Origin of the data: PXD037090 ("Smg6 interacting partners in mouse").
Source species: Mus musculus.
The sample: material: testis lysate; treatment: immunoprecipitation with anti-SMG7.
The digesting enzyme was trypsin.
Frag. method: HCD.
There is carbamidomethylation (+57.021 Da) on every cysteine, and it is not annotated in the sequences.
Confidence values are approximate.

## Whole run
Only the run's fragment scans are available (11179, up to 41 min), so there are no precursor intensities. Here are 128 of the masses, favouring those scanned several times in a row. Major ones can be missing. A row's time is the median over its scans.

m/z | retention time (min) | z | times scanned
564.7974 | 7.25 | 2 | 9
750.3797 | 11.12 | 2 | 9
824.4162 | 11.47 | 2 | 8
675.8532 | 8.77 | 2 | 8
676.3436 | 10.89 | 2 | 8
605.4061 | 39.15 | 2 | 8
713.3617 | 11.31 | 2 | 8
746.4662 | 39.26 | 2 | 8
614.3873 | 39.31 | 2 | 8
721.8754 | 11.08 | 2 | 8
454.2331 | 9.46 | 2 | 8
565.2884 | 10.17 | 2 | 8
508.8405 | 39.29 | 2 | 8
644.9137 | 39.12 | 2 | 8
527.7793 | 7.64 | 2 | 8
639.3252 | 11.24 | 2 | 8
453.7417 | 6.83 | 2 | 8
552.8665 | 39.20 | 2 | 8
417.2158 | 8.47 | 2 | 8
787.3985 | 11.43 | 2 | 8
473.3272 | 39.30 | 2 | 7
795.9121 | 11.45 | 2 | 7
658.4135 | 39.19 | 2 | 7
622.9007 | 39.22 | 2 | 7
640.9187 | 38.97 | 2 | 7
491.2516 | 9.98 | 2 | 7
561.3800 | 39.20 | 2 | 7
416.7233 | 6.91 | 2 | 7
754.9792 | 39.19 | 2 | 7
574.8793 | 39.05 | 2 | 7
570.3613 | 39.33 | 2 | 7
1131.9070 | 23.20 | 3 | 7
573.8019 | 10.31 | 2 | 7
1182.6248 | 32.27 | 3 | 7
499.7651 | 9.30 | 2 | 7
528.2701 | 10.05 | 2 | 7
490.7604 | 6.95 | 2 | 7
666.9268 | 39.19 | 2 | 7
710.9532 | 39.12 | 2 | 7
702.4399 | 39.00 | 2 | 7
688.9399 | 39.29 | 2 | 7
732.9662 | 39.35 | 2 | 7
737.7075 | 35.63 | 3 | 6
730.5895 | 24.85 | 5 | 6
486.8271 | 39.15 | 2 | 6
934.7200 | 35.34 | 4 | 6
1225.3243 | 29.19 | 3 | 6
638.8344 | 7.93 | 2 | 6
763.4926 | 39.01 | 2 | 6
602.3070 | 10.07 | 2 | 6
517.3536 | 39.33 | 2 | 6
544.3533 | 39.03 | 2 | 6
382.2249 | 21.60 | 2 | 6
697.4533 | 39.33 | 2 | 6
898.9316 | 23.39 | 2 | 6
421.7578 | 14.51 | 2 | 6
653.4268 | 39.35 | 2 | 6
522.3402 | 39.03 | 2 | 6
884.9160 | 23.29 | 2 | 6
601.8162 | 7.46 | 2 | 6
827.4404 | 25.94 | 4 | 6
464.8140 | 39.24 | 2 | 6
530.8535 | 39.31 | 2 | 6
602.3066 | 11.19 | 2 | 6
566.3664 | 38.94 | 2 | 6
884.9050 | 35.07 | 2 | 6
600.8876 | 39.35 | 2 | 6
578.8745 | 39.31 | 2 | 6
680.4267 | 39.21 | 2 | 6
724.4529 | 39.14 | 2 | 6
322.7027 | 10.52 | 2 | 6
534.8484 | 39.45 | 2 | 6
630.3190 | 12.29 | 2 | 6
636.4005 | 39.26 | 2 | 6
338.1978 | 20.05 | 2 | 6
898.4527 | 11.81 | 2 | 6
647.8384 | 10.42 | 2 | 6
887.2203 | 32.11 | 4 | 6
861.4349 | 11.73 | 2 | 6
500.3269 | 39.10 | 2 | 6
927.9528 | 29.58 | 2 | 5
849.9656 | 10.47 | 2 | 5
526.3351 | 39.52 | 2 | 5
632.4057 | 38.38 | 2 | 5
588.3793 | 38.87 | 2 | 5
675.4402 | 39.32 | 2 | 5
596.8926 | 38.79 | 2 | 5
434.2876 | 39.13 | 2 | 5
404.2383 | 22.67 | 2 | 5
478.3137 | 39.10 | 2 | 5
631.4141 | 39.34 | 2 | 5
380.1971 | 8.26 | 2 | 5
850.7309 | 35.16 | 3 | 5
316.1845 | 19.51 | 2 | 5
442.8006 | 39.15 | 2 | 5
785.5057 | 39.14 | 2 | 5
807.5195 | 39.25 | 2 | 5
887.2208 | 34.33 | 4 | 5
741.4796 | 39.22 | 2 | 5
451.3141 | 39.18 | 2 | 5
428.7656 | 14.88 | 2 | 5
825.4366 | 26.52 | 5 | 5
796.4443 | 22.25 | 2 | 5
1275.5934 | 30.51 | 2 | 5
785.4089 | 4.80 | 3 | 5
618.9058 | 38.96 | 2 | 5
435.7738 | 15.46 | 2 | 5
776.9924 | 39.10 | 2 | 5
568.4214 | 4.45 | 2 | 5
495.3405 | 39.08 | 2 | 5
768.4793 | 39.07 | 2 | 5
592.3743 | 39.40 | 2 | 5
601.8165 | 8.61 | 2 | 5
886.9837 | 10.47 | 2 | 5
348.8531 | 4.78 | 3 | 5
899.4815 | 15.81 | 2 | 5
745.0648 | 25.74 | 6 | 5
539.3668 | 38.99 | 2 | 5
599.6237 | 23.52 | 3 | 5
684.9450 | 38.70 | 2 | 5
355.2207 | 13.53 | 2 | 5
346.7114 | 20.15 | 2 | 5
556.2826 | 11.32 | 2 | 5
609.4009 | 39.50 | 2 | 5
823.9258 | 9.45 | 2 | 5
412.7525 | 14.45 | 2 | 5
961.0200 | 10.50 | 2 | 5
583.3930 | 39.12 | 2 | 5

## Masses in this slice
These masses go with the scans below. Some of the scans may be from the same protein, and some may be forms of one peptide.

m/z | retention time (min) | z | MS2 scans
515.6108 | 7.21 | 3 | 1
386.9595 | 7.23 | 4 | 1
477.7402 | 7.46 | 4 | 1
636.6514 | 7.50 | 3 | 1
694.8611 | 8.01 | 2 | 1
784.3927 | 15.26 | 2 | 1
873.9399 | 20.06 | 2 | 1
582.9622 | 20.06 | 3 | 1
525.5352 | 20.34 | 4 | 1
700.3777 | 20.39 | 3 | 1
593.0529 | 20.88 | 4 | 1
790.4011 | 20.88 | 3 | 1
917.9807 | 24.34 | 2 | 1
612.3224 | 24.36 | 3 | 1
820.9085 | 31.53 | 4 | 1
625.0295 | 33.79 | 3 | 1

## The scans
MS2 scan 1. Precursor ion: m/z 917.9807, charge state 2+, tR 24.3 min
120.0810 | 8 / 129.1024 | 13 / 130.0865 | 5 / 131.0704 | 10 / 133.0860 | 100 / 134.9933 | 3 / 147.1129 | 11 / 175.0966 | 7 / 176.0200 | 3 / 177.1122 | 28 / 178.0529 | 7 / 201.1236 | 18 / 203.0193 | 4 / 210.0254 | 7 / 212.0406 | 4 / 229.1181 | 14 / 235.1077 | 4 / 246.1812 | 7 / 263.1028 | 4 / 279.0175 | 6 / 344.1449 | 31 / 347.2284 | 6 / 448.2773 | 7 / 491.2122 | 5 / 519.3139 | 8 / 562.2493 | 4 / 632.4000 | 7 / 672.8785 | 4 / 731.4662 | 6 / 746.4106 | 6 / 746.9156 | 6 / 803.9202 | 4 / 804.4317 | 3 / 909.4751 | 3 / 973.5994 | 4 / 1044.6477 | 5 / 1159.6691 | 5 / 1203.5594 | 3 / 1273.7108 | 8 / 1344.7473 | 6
Likeliest peptide: DLDFANDANKVLATTVK
Conf.: confident, 99%
Source protein: Inositol 1,4,5-trisphosphate-gated calcium channel ITPR2 (Itpr2, Q9Z329)
Peak assignments:
* 147.11 = y1
* 246.18 = y2
* 347.23 = y3
* 448.28 = y4
* 519.31 = y5
* 632.40 = y6
* 731.47 = y7
* 973.60 = y9
* 1044.65 = y10
* 1159.67 = y11
* 1273.71 = y12
* 1344.75 = y13
* 672.88 = y13++
* 746.41 = y14++
* 803.92 = y15++
* 229.12 = b2
* 344.14 = b3
* 491.21 = b4
* 562.25 = b5
* 1203.56 = b11
* 129.10 = y1-H2O
* 130.09 = y1-NH3
* 201.12 = a2
* 909.48 = parent-NH3++
* 235.11 = int(DF-CO)
* 263.10 = int(DF)
* 120.08 = immonium F
* 746.92 = y14++ M+1

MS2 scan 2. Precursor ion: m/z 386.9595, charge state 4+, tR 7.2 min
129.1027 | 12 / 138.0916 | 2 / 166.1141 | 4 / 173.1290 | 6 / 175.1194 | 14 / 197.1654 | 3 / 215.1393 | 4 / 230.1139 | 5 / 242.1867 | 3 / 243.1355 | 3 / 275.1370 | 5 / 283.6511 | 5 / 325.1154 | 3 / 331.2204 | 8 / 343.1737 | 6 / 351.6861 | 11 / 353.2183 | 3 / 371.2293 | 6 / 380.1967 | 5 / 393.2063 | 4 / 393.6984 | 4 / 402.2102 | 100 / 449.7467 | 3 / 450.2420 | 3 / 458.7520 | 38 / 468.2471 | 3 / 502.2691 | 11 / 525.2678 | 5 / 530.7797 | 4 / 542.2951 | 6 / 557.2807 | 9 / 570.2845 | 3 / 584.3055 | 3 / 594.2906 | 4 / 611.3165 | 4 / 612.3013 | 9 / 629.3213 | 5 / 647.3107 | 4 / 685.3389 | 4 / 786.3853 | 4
Likeliest peptide: KLENGSITQNERR
Conf.: confident, 99%
Source protein: Inositol 1,4,5-trisphosphate-gated calcium channel ITPR2 (Itpr2, Q9Z329)
Peak assignments:
* 175.12 = y1
* 331.22 = y2
* 166.11 = y2++
* 351.69 = y5++
* 402.21 = y6++
* 458.75 = y7++
* 502.27 = y8++
* 530.78 = y9++
* 242.19 = b2
* 371.23 = b3
* 542.30 = b5
* 629.32 = b6
* 557.28 = y4-NH3
* 685.34 = y5-NH3
* 343.17 = y5-NH3++
* 786.39 = y6-NH3
* 393.21 = y6-H2O++
* 393.70 = y6-NH3++
* 449.75 = y7-H2O++
* 450.24 = y7-NH3++
* 353.22 = b3-H2O
* 468.25 = b4-NH3
* 525.27 = b5-NH3
* 611.32 = b6-H2O
* 612.30 = b6-NH3
* 215.14 = int(IT)
* 230.11 = int(TQ)
* 243.14 = int(LE)

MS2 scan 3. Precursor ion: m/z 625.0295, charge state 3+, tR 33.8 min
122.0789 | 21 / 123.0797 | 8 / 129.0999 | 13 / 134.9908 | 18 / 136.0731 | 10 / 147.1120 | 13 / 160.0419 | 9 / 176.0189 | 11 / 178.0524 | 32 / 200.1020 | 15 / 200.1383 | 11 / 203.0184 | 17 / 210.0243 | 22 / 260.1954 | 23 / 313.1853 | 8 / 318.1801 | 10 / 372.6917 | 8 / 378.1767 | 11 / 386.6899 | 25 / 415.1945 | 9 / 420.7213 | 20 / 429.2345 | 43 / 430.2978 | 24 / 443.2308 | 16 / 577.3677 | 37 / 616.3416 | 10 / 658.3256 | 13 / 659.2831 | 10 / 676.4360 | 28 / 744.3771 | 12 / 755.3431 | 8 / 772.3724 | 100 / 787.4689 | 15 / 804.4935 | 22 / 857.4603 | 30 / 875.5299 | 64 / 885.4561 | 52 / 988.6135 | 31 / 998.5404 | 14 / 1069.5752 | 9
Likeliest peptide: LMREQNILAQVFGILK
Conf.: confident, 99%
Source protein: Inositol 1,4,5-trisphosphate-gated calcium channel ITPR2 (Itpr2, Q9Z329)
Peak assignments:
* 147.11 = y1
* 260.20 = y2
* 430.30 = y4
* 577.37 = y5
* 676.44 = y6
* 804.49 = y7
* 875.53 = y8
* 988.61 = y9
* 658.33 = b5
* 772.37 = b6
* 386.69 = b6++
* 885.46 = b7
* 443.23 = b7++
* 998.54 = b8
* 1069.58 = b9
* 129.10 = y1-H2O
* 787.47 = y7-NH3
* 755.34 = b6-NH3
* 378.18 = b6-NH3++
* 744.38 = a6
* 857.46 = a7
* 200.10 = int(AQ)
* 313.19 = int(LAQ)
* 318.18 = int(FGI)

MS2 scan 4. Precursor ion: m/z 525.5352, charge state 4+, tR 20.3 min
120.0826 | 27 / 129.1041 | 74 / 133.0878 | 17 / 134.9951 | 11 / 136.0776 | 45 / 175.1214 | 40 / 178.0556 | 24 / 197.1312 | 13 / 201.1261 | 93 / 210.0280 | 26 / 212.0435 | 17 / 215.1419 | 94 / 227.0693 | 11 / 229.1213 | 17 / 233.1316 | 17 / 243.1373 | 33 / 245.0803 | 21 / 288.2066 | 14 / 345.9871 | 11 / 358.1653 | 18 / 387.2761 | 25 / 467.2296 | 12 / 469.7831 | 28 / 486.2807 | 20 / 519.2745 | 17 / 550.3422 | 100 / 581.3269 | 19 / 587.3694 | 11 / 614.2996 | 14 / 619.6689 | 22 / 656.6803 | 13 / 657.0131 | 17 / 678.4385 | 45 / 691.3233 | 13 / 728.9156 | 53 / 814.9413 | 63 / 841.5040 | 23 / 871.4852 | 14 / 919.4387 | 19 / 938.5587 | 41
Likeliest peptide: LEDLGDQRYAPYKYVLR
Conf.: probable, 90%
Source protein: Inositol 1,4,5-trisphosphate-gated calcium channel ITPR2 (Itpr2, Q9Z329)
Peak assignments:
* 175.12 = y1
* 288.21 = y2
* 387.28 = y3
* 550.34 = y4
* 678.44 = y5
* 841.50 = y6
* 938.56 = y7
* 469.78 = y7++
* 728.92 = y11++
* 486.28 = y11+++
* 814.94 = y13++
* 871.49 = y14++
* 581.33 = y14+++
* 619.67 = y15+++
* 243.14 = b2
* 358.17 = b3
* 215.14 = a2
* 201.13 = int(DL-CO)
* 227.07 = int(ED-H2O)
* 229.12 = int(DL)
* 245.08 = int(ED)
* 519.27 = int(QRYA)
* 136.08 = immonium Y

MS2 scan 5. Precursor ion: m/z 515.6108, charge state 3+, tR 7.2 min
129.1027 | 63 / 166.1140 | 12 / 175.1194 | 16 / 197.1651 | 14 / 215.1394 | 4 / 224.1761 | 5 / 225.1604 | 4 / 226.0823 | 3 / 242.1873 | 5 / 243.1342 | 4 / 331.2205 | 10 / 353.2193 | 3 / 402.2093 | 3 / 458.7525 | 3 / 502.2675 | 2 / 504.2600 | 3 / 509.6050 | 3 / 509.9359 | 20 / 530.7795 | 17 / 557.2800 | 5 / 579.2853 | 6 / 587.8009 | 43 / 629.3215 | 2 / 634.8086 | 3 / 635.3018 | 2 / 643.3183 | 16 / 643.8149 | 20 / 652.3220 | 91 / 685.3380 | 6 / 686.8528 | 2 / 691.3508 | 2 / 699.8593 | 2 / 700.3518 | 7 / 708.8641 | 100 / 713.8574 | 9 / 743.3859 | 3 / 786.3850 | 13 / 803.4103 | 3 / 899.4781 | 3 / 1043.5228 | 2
The same neutral mass as scan 2, in a different charge state and at about the same time. Shared peaks include that scan's b6, y1, y2, y2++, y6++, y7++, y8++ and y9++.
Likeliest peptide: KLENGSITQNERR
Conf.: confident, 99%
Source protein: Inositol 1,4,5-trisphosphate-gated calcium channel ITPR2 (Itpr2, Q9Z329)
Peak assignments:
* 175.12 = y1
* 331.22 = y2
* 166.11 = y2++
* 803.41 = y6
* 402.21 = y6++
* 458.75 = y7++
* 502.27 = y8++
* 530.78 = y9++
* 587.80 = y10++
* 652.32 = y11++
* 708.86 = y12++
* 242.19 = b2
* 629.32 = b6
* 557.28 = y4-NH3
* 685.34 = y5-NH3
* 786.39 = y6-NH3
* 899.48 = y7-NH3
* 1043.52 = y9-NH3
* 579.29 = y10-NH3++
* 643.32 = y11-H2O++
* 643.81 = y11-NH3++
* 699.86 = y12-H2O++
* 700.35 = y12-NH3++
* 224.18 = b2-H2O
* 225.16 = b2-NH3
* 353.22 = b3-H2O
* 509.61 = parent-H2O+++
* 509.94 = parent-NH3+++
* 215.14 = int(IT)
* 243.13 = int(LE)

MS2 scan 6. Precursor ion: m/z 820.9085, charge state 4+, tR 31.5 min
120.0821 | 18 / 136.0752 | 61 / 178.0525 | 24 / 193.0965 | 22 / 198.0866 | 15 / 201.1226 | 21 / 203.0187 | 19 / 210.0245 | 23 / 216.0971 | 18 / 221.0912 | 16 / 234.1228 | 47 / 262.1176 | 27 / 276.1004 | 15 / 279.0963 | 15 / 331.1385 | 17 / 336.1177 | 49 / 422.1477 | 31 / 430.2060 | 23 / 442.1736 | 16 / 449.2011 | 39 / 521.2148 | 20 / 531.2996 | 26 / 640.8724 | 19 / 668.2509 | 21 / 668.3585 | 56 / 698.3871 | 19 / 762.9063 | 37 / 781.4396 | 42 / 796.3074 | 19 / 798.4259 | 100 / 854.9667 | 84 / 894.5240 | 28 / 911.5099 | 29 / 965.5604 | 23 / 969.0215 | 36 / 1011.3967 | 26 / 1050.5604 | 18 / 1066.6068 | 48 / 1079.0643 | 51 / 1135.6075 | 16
Likeliest peptide: NFCVM[Oxidation]QSQIGYDILAEDTITALLHNNRK
Conf.: confident, 99%
Source protein: Inositol 1,4,5-trisphosphate-gated calcium channel ITPR2 (Itpr2, Q9Z329)
Peak assignments:
* 531.30 = y4
* 668.36 = y5
* 781.44 = y6
* 894.52 = y7
* 965.56 = y8
* 1066.61 = y9
* 640.87 = y11++
* 698.39 = y12++
* 762.91 = y13++
* 798.43 = y14++
* 854.97 = y15++
* 911.51 = y16++
* 969.02 = y17++
* 1050.56 = y18++
* 1079.06 = y19++
* 1135.61 = y20++
* 262.12 = b2
* 422.15 = b3
* 521.21 = b4
* 668.25 = b5
* 796.31 = b6
* 1011.40 = b8
* 234.12 = a2
* 193.10 = int(GY-CO)
* 198.09 = int(QS-H2O)
* 216.10 = int(QS)
* 221.09 = int(GY)
* 276.10 = int(M[Oxidation]Q)
* 279.10 = int(YD)
* 336.12 = int(GYD)
* 449.20 = int(IGYD)
* 120.08 = immonium F
* 136.08 = immonium Y

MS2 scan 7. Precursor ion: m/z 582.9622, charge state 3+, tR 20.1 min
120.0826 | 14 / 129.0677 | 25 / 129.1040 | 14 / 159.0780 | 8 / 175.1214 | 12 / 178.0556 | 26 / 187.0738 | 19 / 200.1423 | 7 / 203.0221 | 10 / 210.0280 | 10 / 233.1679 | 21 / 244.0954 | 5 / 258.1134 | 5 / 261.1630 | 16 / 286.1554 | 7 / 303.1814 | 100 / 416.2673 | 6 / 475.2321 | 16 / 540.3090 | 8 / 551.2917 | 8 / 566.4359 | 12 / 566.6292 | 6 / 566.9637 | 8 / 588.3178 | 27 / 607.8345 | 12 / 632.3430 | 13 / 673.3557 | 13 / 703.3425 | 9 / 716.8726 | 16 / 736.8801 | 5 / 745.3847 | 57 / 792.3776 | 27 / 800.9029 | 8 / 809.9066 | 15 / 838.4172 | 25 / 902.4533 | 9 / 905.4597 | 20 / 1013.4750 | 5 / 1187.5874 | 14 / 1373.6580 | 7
Likeliest peptide: AGEGSMLRLEDLGDQR
Conf.: probable, 90%
Source protein: Inositol 1,4,5-trisphosphate-gated calcium channel ITPR2 (Itpr2, Q9Z329)
Peak assignments:
* 175.12 = y1
* 303.18 = y2
* 475.23 = y4
* 588.32 = y5
* 703.34 = y6
* 551.29 = y9++
* 607.83 = y10++
* 673.36 = y11++
* 716.87 = y12++
* 745.38 = y13++
* 809.91 = y14++
* 838.42 = y15++
* 129.07 = b2
* 258.11 = b3
* 286.16 = y2-NH3
* 800.90 = y14-H2O++
* 159.08 = int(GE-CO)
* 187.07 = int(GE)
* 244.10 = int(DQ)

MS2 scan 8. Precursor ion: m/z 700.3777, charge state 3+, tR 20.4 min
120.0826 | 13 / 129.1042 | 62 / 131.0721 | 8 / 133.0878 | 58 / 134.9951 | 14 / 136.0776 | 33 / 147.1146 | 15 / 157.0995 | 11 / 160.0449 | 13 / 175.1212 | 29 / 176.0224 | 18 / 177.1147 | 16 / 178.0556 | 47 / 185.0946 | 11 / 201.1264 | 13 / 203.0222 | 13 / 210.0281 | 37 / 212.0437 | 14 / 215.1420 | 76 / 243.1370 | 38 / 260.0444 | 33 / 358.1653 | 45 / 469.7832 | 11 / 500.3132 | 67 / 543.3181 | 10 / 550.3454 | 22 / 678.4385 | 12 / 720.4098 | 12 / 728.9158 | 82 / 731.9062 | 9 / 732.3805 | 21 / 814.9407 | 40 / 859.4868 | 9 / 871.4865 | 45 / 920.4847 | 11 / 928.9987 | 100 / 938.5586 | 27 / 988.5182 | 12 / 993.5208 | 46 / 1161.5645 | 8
The same neutral mass as scan 4, in a different charge state and at about the same time. The peaks in common include scan 4's y1, y4, y5, y7, y7++, y11++, y13++ and y14++.
Likeliest peptide: LEDLGDQRYAPYKYVLR
Conf.: probable, 90%
Source protein: Inositol 1,4,5-trisphosphate-gated calcium channel ITPR2 (Itpr2, Q9Z329)
Peak assignments:
* 175.12 = y1
* 550.35 = y4
* 678.44 = y5
* 938.56 = y7
* 469.78 = y7++
* 728.92 = y11++
* 814.94 = y13++
* 871.49 = y14++
* 929.00 = y15++
* 993.52 = y16++
* 243.14 = b2
* 358.17 = b3
* 1161.56 = b10
* 720.41 = y11-NH3++
* 920.48 = y15-NH3++
* 215.14 = a2
* 136.08 = immonium Y

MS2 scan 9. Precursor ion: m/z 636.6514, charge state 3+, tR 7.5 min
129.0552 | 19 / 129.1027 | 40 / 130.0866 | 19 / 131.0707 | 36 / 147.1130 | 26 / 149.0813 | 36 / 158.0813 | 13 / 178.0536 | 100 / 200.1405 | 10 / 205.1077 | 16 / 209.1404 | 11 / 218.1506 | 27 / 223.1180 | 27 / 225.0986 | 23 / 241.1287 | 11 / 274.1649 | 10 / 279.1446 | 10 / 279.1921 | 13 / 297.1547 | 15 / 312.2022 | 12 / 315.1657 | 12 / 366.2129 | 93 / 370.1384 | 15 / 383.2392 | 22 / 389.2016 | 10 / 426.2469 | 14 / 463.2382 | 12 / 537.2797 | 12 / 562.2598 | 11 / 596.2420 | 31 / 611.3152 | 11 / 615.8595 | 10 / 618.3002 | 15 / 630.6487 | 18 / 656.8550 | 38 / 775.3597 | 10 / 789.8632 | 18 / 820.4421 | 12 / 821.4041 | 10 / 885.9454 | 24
Likeliest peptide: HSQQDYRKNQEYIAK
Conf.: probable, 90%
Source protein: Inositol 1,4,5-trisphosphate-gated calcium channel ITPR2 (Itpr2, Q9Z329) (or a close relative)
Peak assignments:
* 147.11 = y1
* 218.15 = y2
* 656.86 = y10++
* 885.95 = y14++
* 225.10 = b2
* 596.24 = b5
* 129.10 = y1-H2O
* 130.09 = y1-NH3
* 200.14 = y2-H2O
* 630.65 = parent-H2O+++

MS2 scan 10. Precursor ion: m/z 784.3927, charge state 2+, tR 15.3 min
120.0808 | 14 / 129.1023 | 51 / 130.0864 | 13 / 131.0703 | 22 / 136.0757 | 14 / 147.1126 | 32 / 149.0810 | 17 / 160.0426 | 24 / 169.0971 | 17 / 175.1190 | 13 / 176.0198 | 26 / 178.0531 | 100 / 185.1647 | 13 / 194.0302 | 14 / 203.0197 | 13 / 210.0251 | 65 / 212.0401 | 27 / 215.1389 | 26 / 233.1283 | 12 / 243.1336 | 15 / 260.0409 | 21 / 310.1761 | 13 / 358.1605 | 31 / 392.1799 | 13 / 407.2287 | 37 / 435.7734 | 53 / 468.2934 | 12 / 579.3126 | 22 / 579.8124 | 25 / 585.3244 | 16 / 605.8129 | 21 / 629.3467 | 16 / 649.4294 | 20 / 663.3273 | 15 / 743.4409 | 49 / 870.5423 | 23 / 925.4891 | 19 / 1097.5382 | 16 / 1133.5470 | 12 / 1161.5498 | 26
Relative to scan 8, the neutral mass is about 531.34 Da lighter. Recurring here: scan 8's b2, b3 and b10. Moved by the same mass, divided by the ion's charge: that scan's y7 to 407.23 (y3 here), y14++ to 605.81 (y10++ here), y15++ to 663.33 (y11++ here).
Likeliest peptide: LEDLGDQRYAPYK
Conf.: confident, 99%
Source protein: Inositol 1,4,5-trisphosphate-gated calcium channel ITPR2 (Itpr2, Q9Z329)
Peak assignments:
* 147.11 = y1
* 310.18 = y2
* 407.23 = y3
* 925.49 = y7
* 1097.54 = y9
* 605.81 = y10++
* 663.33 = y11++
* 243.13 = b2
* 358.16 = b3
* 1161.55 = b10
* 129.10 = y1-H2O
* 130.09 = y1-NH3
* 215.14 = a2
* 136.08 = immonium Y

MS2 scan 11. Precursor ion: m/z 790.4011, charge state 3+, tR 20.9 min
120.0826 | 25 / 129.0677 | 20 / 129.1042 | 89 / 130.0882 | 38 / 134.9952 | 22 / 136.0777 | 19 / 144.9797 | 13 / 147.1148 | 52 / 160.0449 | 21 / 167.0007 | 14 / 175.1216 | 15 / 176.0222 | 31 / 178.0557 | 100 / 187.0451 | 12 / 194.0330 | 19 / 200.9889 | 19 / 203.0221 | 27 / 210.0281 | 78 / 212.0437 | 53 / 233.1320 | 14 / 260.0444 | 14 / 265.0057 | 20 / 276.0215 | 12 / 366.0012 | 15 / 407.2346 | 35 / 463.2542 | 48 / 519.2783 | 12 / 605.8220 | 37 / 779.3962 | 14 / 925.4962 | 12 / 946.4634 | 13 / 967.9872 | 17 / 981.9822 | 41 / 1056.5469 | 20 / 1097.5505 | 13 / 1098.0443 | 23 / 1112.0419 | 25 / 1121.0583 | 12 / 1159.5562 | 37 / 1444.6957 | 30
Relative to scan 7, this peptide measures about 622.32 Da heavier. Recurring here: that scan's b2. Moved by the same mass, divided by the ion's charge: scan 7's y2 to 925.50 (y7 here), y4 to 1097.55 (y9 here), y13++ to 1056.55 (y18++ here), y14++ to 1121.06 (y19++ here).
Likeliest peptide: AGEGSMLRLEDLGDQRYAPYK
Conf.: probable, 90%
Source protein: Inositol 1,4,5-trisphosphate-gated calcium channel ITPR2 (Itpr2, Q9Z329)
Peak assignments:
* 147.11 = y1
* 407.23 = y3
* 925.50 = y7
* 463.25 = y7++
* 1097.55 = y9
* 605.82 = y10++
* 1056.55 = y18++
* 1121.06 = y19++
* 129.07 = b2
* 1159.56 = b11
* 1444.70 = b14
* 946.46 = b17++
* 981.98 = b18++
* 1112.04 = b20++
* 129.10 = y1-H2O
* 130.09 = y1-NH3
* 136.08 = immonium Y

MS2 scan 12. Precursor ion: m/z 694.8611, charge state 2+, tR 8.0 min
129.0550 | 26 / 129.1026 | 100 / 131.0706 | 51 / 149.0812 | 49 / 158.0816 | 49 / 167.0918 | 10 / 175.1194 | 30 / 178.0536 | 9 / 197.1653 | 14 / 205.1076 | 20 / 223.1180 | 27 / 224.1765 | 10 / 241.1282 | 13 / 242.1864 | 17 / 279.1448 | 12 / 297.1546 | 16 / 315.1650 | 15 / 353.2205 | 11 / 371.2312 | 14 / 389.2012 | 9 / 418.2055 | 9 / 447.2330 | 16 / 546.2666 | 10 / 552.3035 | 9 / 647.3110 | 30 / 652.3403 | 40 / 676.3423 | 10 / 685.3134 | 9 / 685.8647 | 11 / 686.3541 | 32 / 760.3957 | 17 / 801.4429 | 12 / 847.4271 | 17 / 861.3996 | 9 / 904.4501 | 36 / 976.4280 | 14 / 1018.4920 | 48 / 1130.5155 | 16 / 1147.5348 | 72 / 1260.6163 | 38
Relative to scan 2, the neutral mass is about 156.10 Da lighter. The peaks in common include that scan's b2, b3 and y1.
Likeliest peptide: KLENGSITQNER
Conf.: confident, 99%
Source protein: Inositol 1,4,5-trisphosphate-gated calcium channel ITPR2 (Itpr2, Q9Z329)
Peak assignments:
* 175.12 = y1
* 418.21 = y3
* 546.27 = y4
* 647.31 = y5
* 760.40 = y6
* 847.43 = y7
* 904.45 = y8
* 1018.49 = y9
* 1147.53 = y10
* 1260.62 = y11
* 242.19 = b2
* 371.23 = b3
* 315.17 = b6++
* 1130.52 = y10-NH3
* 224.18 = b2-H2O
* 353.22 = b3-H2O
* 686.35 = parent-NH3++

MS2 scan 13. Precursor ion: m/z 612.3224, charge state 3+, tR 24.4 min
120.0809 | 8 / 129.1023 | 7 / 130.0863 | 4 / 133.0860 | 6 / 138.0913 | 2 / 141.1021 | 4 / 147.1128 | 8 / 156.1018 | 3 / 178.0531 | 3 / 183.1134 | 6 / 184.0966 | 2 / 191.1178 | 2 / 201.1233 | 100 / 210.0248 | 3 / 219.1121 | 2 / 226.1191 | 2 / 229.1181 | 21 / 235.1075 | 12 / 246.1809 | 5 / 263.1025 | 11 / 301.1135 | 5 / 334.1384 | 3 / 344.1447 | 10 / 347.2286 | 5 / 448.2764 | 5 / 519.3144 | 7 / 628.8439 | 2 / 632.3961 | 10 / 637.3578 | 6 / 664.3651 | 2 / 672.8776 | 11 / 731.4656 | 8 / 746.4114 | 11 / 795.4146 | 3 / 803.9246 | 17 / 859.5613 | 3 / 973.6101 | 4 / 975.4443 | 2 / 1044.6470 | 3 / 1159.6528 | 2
The same neutral mass as scan 1, at another charge and at about the same time. The peaks in common include scan 1's y5, y6, y7, y9, y10, y13++, y14++ and y15++.
Likeliest peptide: DLDFANDANKVLATTVK
Conf.: confident, 99%
Source protein: Inositol 1,4,5-trisphosphate-gated calcium channel ITPR2 (Itpr2, Q9Z329)
Peak assignments:
* 147.11 = y1
* 246.18 = y2
* 347.23 = y3
* 448.28 = y4
* 519.31 = y5
* 632.40 = y6
* 731.47 = y7
* 859.56 = y8
* 973.61 = y9
* 1044.65 = y10
* 637.36 = y12++
* 672.88 = y13++
* 746.41 = y14++
* 803.92 = y15++
* 229.12 = b2
* 344.14 = b3
* 129.10 = y1-H2O
* 130.09 = y1-NH3
* 628.84 = y12-NH3++
* 664.37 = y13-NH3++
* 795.41 = y15-NH3++
* 201.12 = a2
* 191.12 = int(FA-CO)
* 219.11 = int(FA)
* 235.11 = int(DF-CO)
* 263.10 = int(DF)
* 301.11 = int(AND)
* 334.14 = int(DFA)
* 120.08 = immonium F

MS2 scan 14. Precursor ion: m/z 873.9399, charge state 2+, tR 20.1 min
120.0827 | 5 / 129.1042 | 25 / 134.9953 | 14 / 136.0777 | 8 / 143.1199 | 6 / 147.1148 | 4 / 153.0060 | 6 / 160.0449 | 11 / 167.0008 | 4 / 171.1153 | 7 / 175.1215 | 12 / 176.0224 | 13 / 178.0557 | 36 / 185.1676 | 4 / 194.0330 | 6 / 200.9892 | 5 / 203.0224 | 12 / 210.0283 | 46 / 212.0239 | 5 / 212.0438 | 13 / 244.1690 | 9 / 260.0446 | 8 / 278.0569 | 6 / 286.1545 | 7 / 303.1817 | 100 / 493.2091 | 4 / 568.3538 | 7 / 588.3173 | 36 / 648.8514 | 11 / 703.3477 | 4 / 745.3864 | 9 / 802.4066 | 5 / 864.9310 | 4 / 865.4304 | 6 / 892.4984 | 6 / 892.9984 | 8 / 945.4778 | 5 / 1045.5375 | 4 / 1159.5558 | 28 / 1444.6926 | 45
The same neutral mass as scan 7, in a different charge state and at about the same time. The peaks in common include scan 7's y1, y2, y5, y6 and y13++.
Likeliest peptide: AGEGSMLRLEDLGDQR
Conf.: probable, 90%
Source protein: Inositol 1,4,5-trisphosphate-gated calcium channel ITPR2 (Itpr2, Q9Z329)
Peak assignments:
* 175.12 = y1
* 303.18 = y2
* 588.32 = y5
* 703.35 = y6
* 945.48 = y8
* 745.39 = y13++
* 802.41 = b8
* 1159.56 = b11
* 1444.69 = b14
* 286.15 = y2-NH3
* 864.93 = parent-H2O++
* 865.43 = parent-NH3++
* 143.12 = int(LG-CO)
* 171.12 = int(LG)

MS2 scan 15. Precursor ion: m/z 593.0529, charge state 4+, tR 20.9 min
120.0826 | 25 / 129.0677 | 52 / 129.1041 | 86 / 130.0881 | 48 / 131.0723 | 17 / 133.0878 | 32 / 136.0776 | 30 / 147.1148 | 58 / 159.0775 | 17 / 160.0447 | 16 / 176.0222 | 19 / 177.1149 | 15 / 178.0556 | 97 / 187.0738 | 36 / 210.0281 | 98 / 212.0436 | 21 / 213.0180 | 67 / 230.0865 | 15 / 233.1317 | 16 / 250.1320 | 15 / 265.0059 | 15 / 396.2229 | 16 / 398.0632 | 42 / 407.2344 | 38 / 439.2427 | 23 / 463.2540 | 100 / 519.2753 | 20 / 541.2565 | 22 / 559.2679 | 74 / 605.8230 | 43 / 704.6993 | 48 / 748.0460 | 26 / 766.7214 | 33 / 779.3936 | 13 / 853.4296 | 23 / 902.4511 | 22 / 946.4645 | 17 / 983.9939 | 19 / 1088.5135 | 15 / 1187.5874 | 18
The same neutral mass as scan 11, in a different charge state and at about the same time. The peaks in common include that scan's b2, b17++, y1, y3, y7++ and y10++.
Likeliest peptide: AGEGSMLRLEDLGDQRYAPYK
Conf.: probable, 90%
Source protein: Inositol 1,4,5-trisphosphate-gated calcium channel ITPR2 (Itpr2, Q9Z329)
Peak assignments:
* 147.11 = y1
* 407.23 = y3
* 463.25 = y7++
* 605.82 = y10++
* 704.70 = y18+++
* 766.72 = y20+++
* 129.07 = b2
* 946.46 = b17++
* 129.10 = y1-H2O
* 130.09 = y1-NH3
* 519.28 = int(QRYA)
* 136.08 = immonium Y

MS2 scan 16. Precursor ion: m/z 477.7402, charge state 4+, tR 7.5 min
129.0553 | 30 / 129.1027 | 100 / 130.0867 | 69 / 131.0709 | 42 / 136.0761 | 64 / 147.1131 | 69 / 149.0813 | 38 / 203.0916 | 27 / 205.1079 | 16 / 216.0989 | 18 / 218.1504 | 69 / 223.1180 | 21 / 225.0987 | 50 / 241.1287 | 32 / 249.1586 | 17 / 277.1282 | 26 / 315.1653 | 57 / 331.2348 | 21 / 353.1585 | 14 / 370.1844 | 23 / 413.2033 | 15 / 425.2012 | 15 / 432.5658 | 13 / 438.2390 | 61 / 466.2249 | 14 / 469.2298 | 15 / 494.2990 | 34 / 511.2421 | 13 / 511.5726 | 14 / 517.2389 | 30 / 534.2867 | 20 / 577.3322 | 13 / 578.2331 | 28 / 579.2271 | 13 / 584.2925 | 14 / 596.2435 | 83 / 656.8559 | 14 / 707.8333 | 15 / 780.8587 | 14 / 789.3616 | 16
The same neutral mass as scan 9, in a different charge state and at about the same time. Recurring here: scan 9's b2, b5, y1, y2 and y10++.
Likeliest peptide: HSQQDYRKNQEYIAK
Conf.: confident, 99%
Source protein: Inositol 1,4,5-trisphosphate-gated calcium channel ITPR2 (Itpr2, Q9Z329) (or a close relative)
Peak assignments:
* 147.11 = y1
* 218.15 = y2
* 331.23 = y3
* 494.30 = y4
* 656.86 = y10++
* 438.24 = y10+++
* 225.10 = b2
* 353.16 = b3
* 596.24 = b5
* 707.83 = b11++
* 789.36 = b12++
* 129.10 = y1-H2O
* 130.09 = y1-NH3
* 578.23 = b5-H2O
* 216.10 = int(SQ)
* 136.08 = immonium Y

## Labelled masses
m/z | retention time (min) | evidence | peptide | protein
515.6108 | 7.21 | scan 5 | KLENGSITQNERR | Itpr2
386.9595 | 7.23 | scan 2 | KLENGSITQNERR | Itpr2
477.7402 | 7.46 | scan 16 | HSQQDYRKNQEYIAK | Itpr2 (or a close relative)
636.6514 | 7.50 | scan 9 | HSQQDYRKNQEYIAK | Itpr2 (or a close relative)
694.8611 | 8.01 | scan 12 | KLENGSITQNER | Itpr2
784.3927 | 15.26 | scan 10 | LEDLGDQRYAPYK | Itpr2
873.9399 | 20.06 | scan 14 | AGEGSMLRLEDLGDQR | Itpr2
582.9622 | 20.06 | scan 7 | AGEGSMLRLEDLGDQR | Itpr2
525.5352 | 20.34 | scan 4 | LEDLGDQRYAPYKYVLR | Itpr2
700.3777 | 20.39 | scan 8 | LEDLGDQRYAPYKYVLR | Itpr2
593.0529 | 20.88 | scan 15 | AGEGSMLRLEDLGDQRYAPYK | Itpr2
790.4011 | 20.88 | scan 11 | AGEGSMLRLEDLGDQRYAPYK | Itpr2
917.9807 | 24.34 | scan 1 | DLDFANDANKVLATTVK | Itpr2
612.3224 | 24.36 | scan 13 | DLDFANDANKVLATTVK | Itpr2
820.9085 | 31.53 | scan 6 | NFCVM[Oxidation]QSQIGYDILAEDTITALLHNNRK | Itpr2
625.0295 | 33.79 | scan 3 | LMREQNILAQVFGILK | Itpr2

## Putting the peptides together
- Scans 1, 2, 3, 4, 5, 6, 7, 8, 9, 10, 11, 12, 13, 14, 15 and 16: 10 peptides of Inositol 1,4,5-trisphosphate-gated calcium channel ITPR2 (Itpr2, Q9Z329). These scans cover residues 441-470, 508-523, 530-554 and 562-604 of its 2701 residues. 1 of the peptides could also come from a close relative.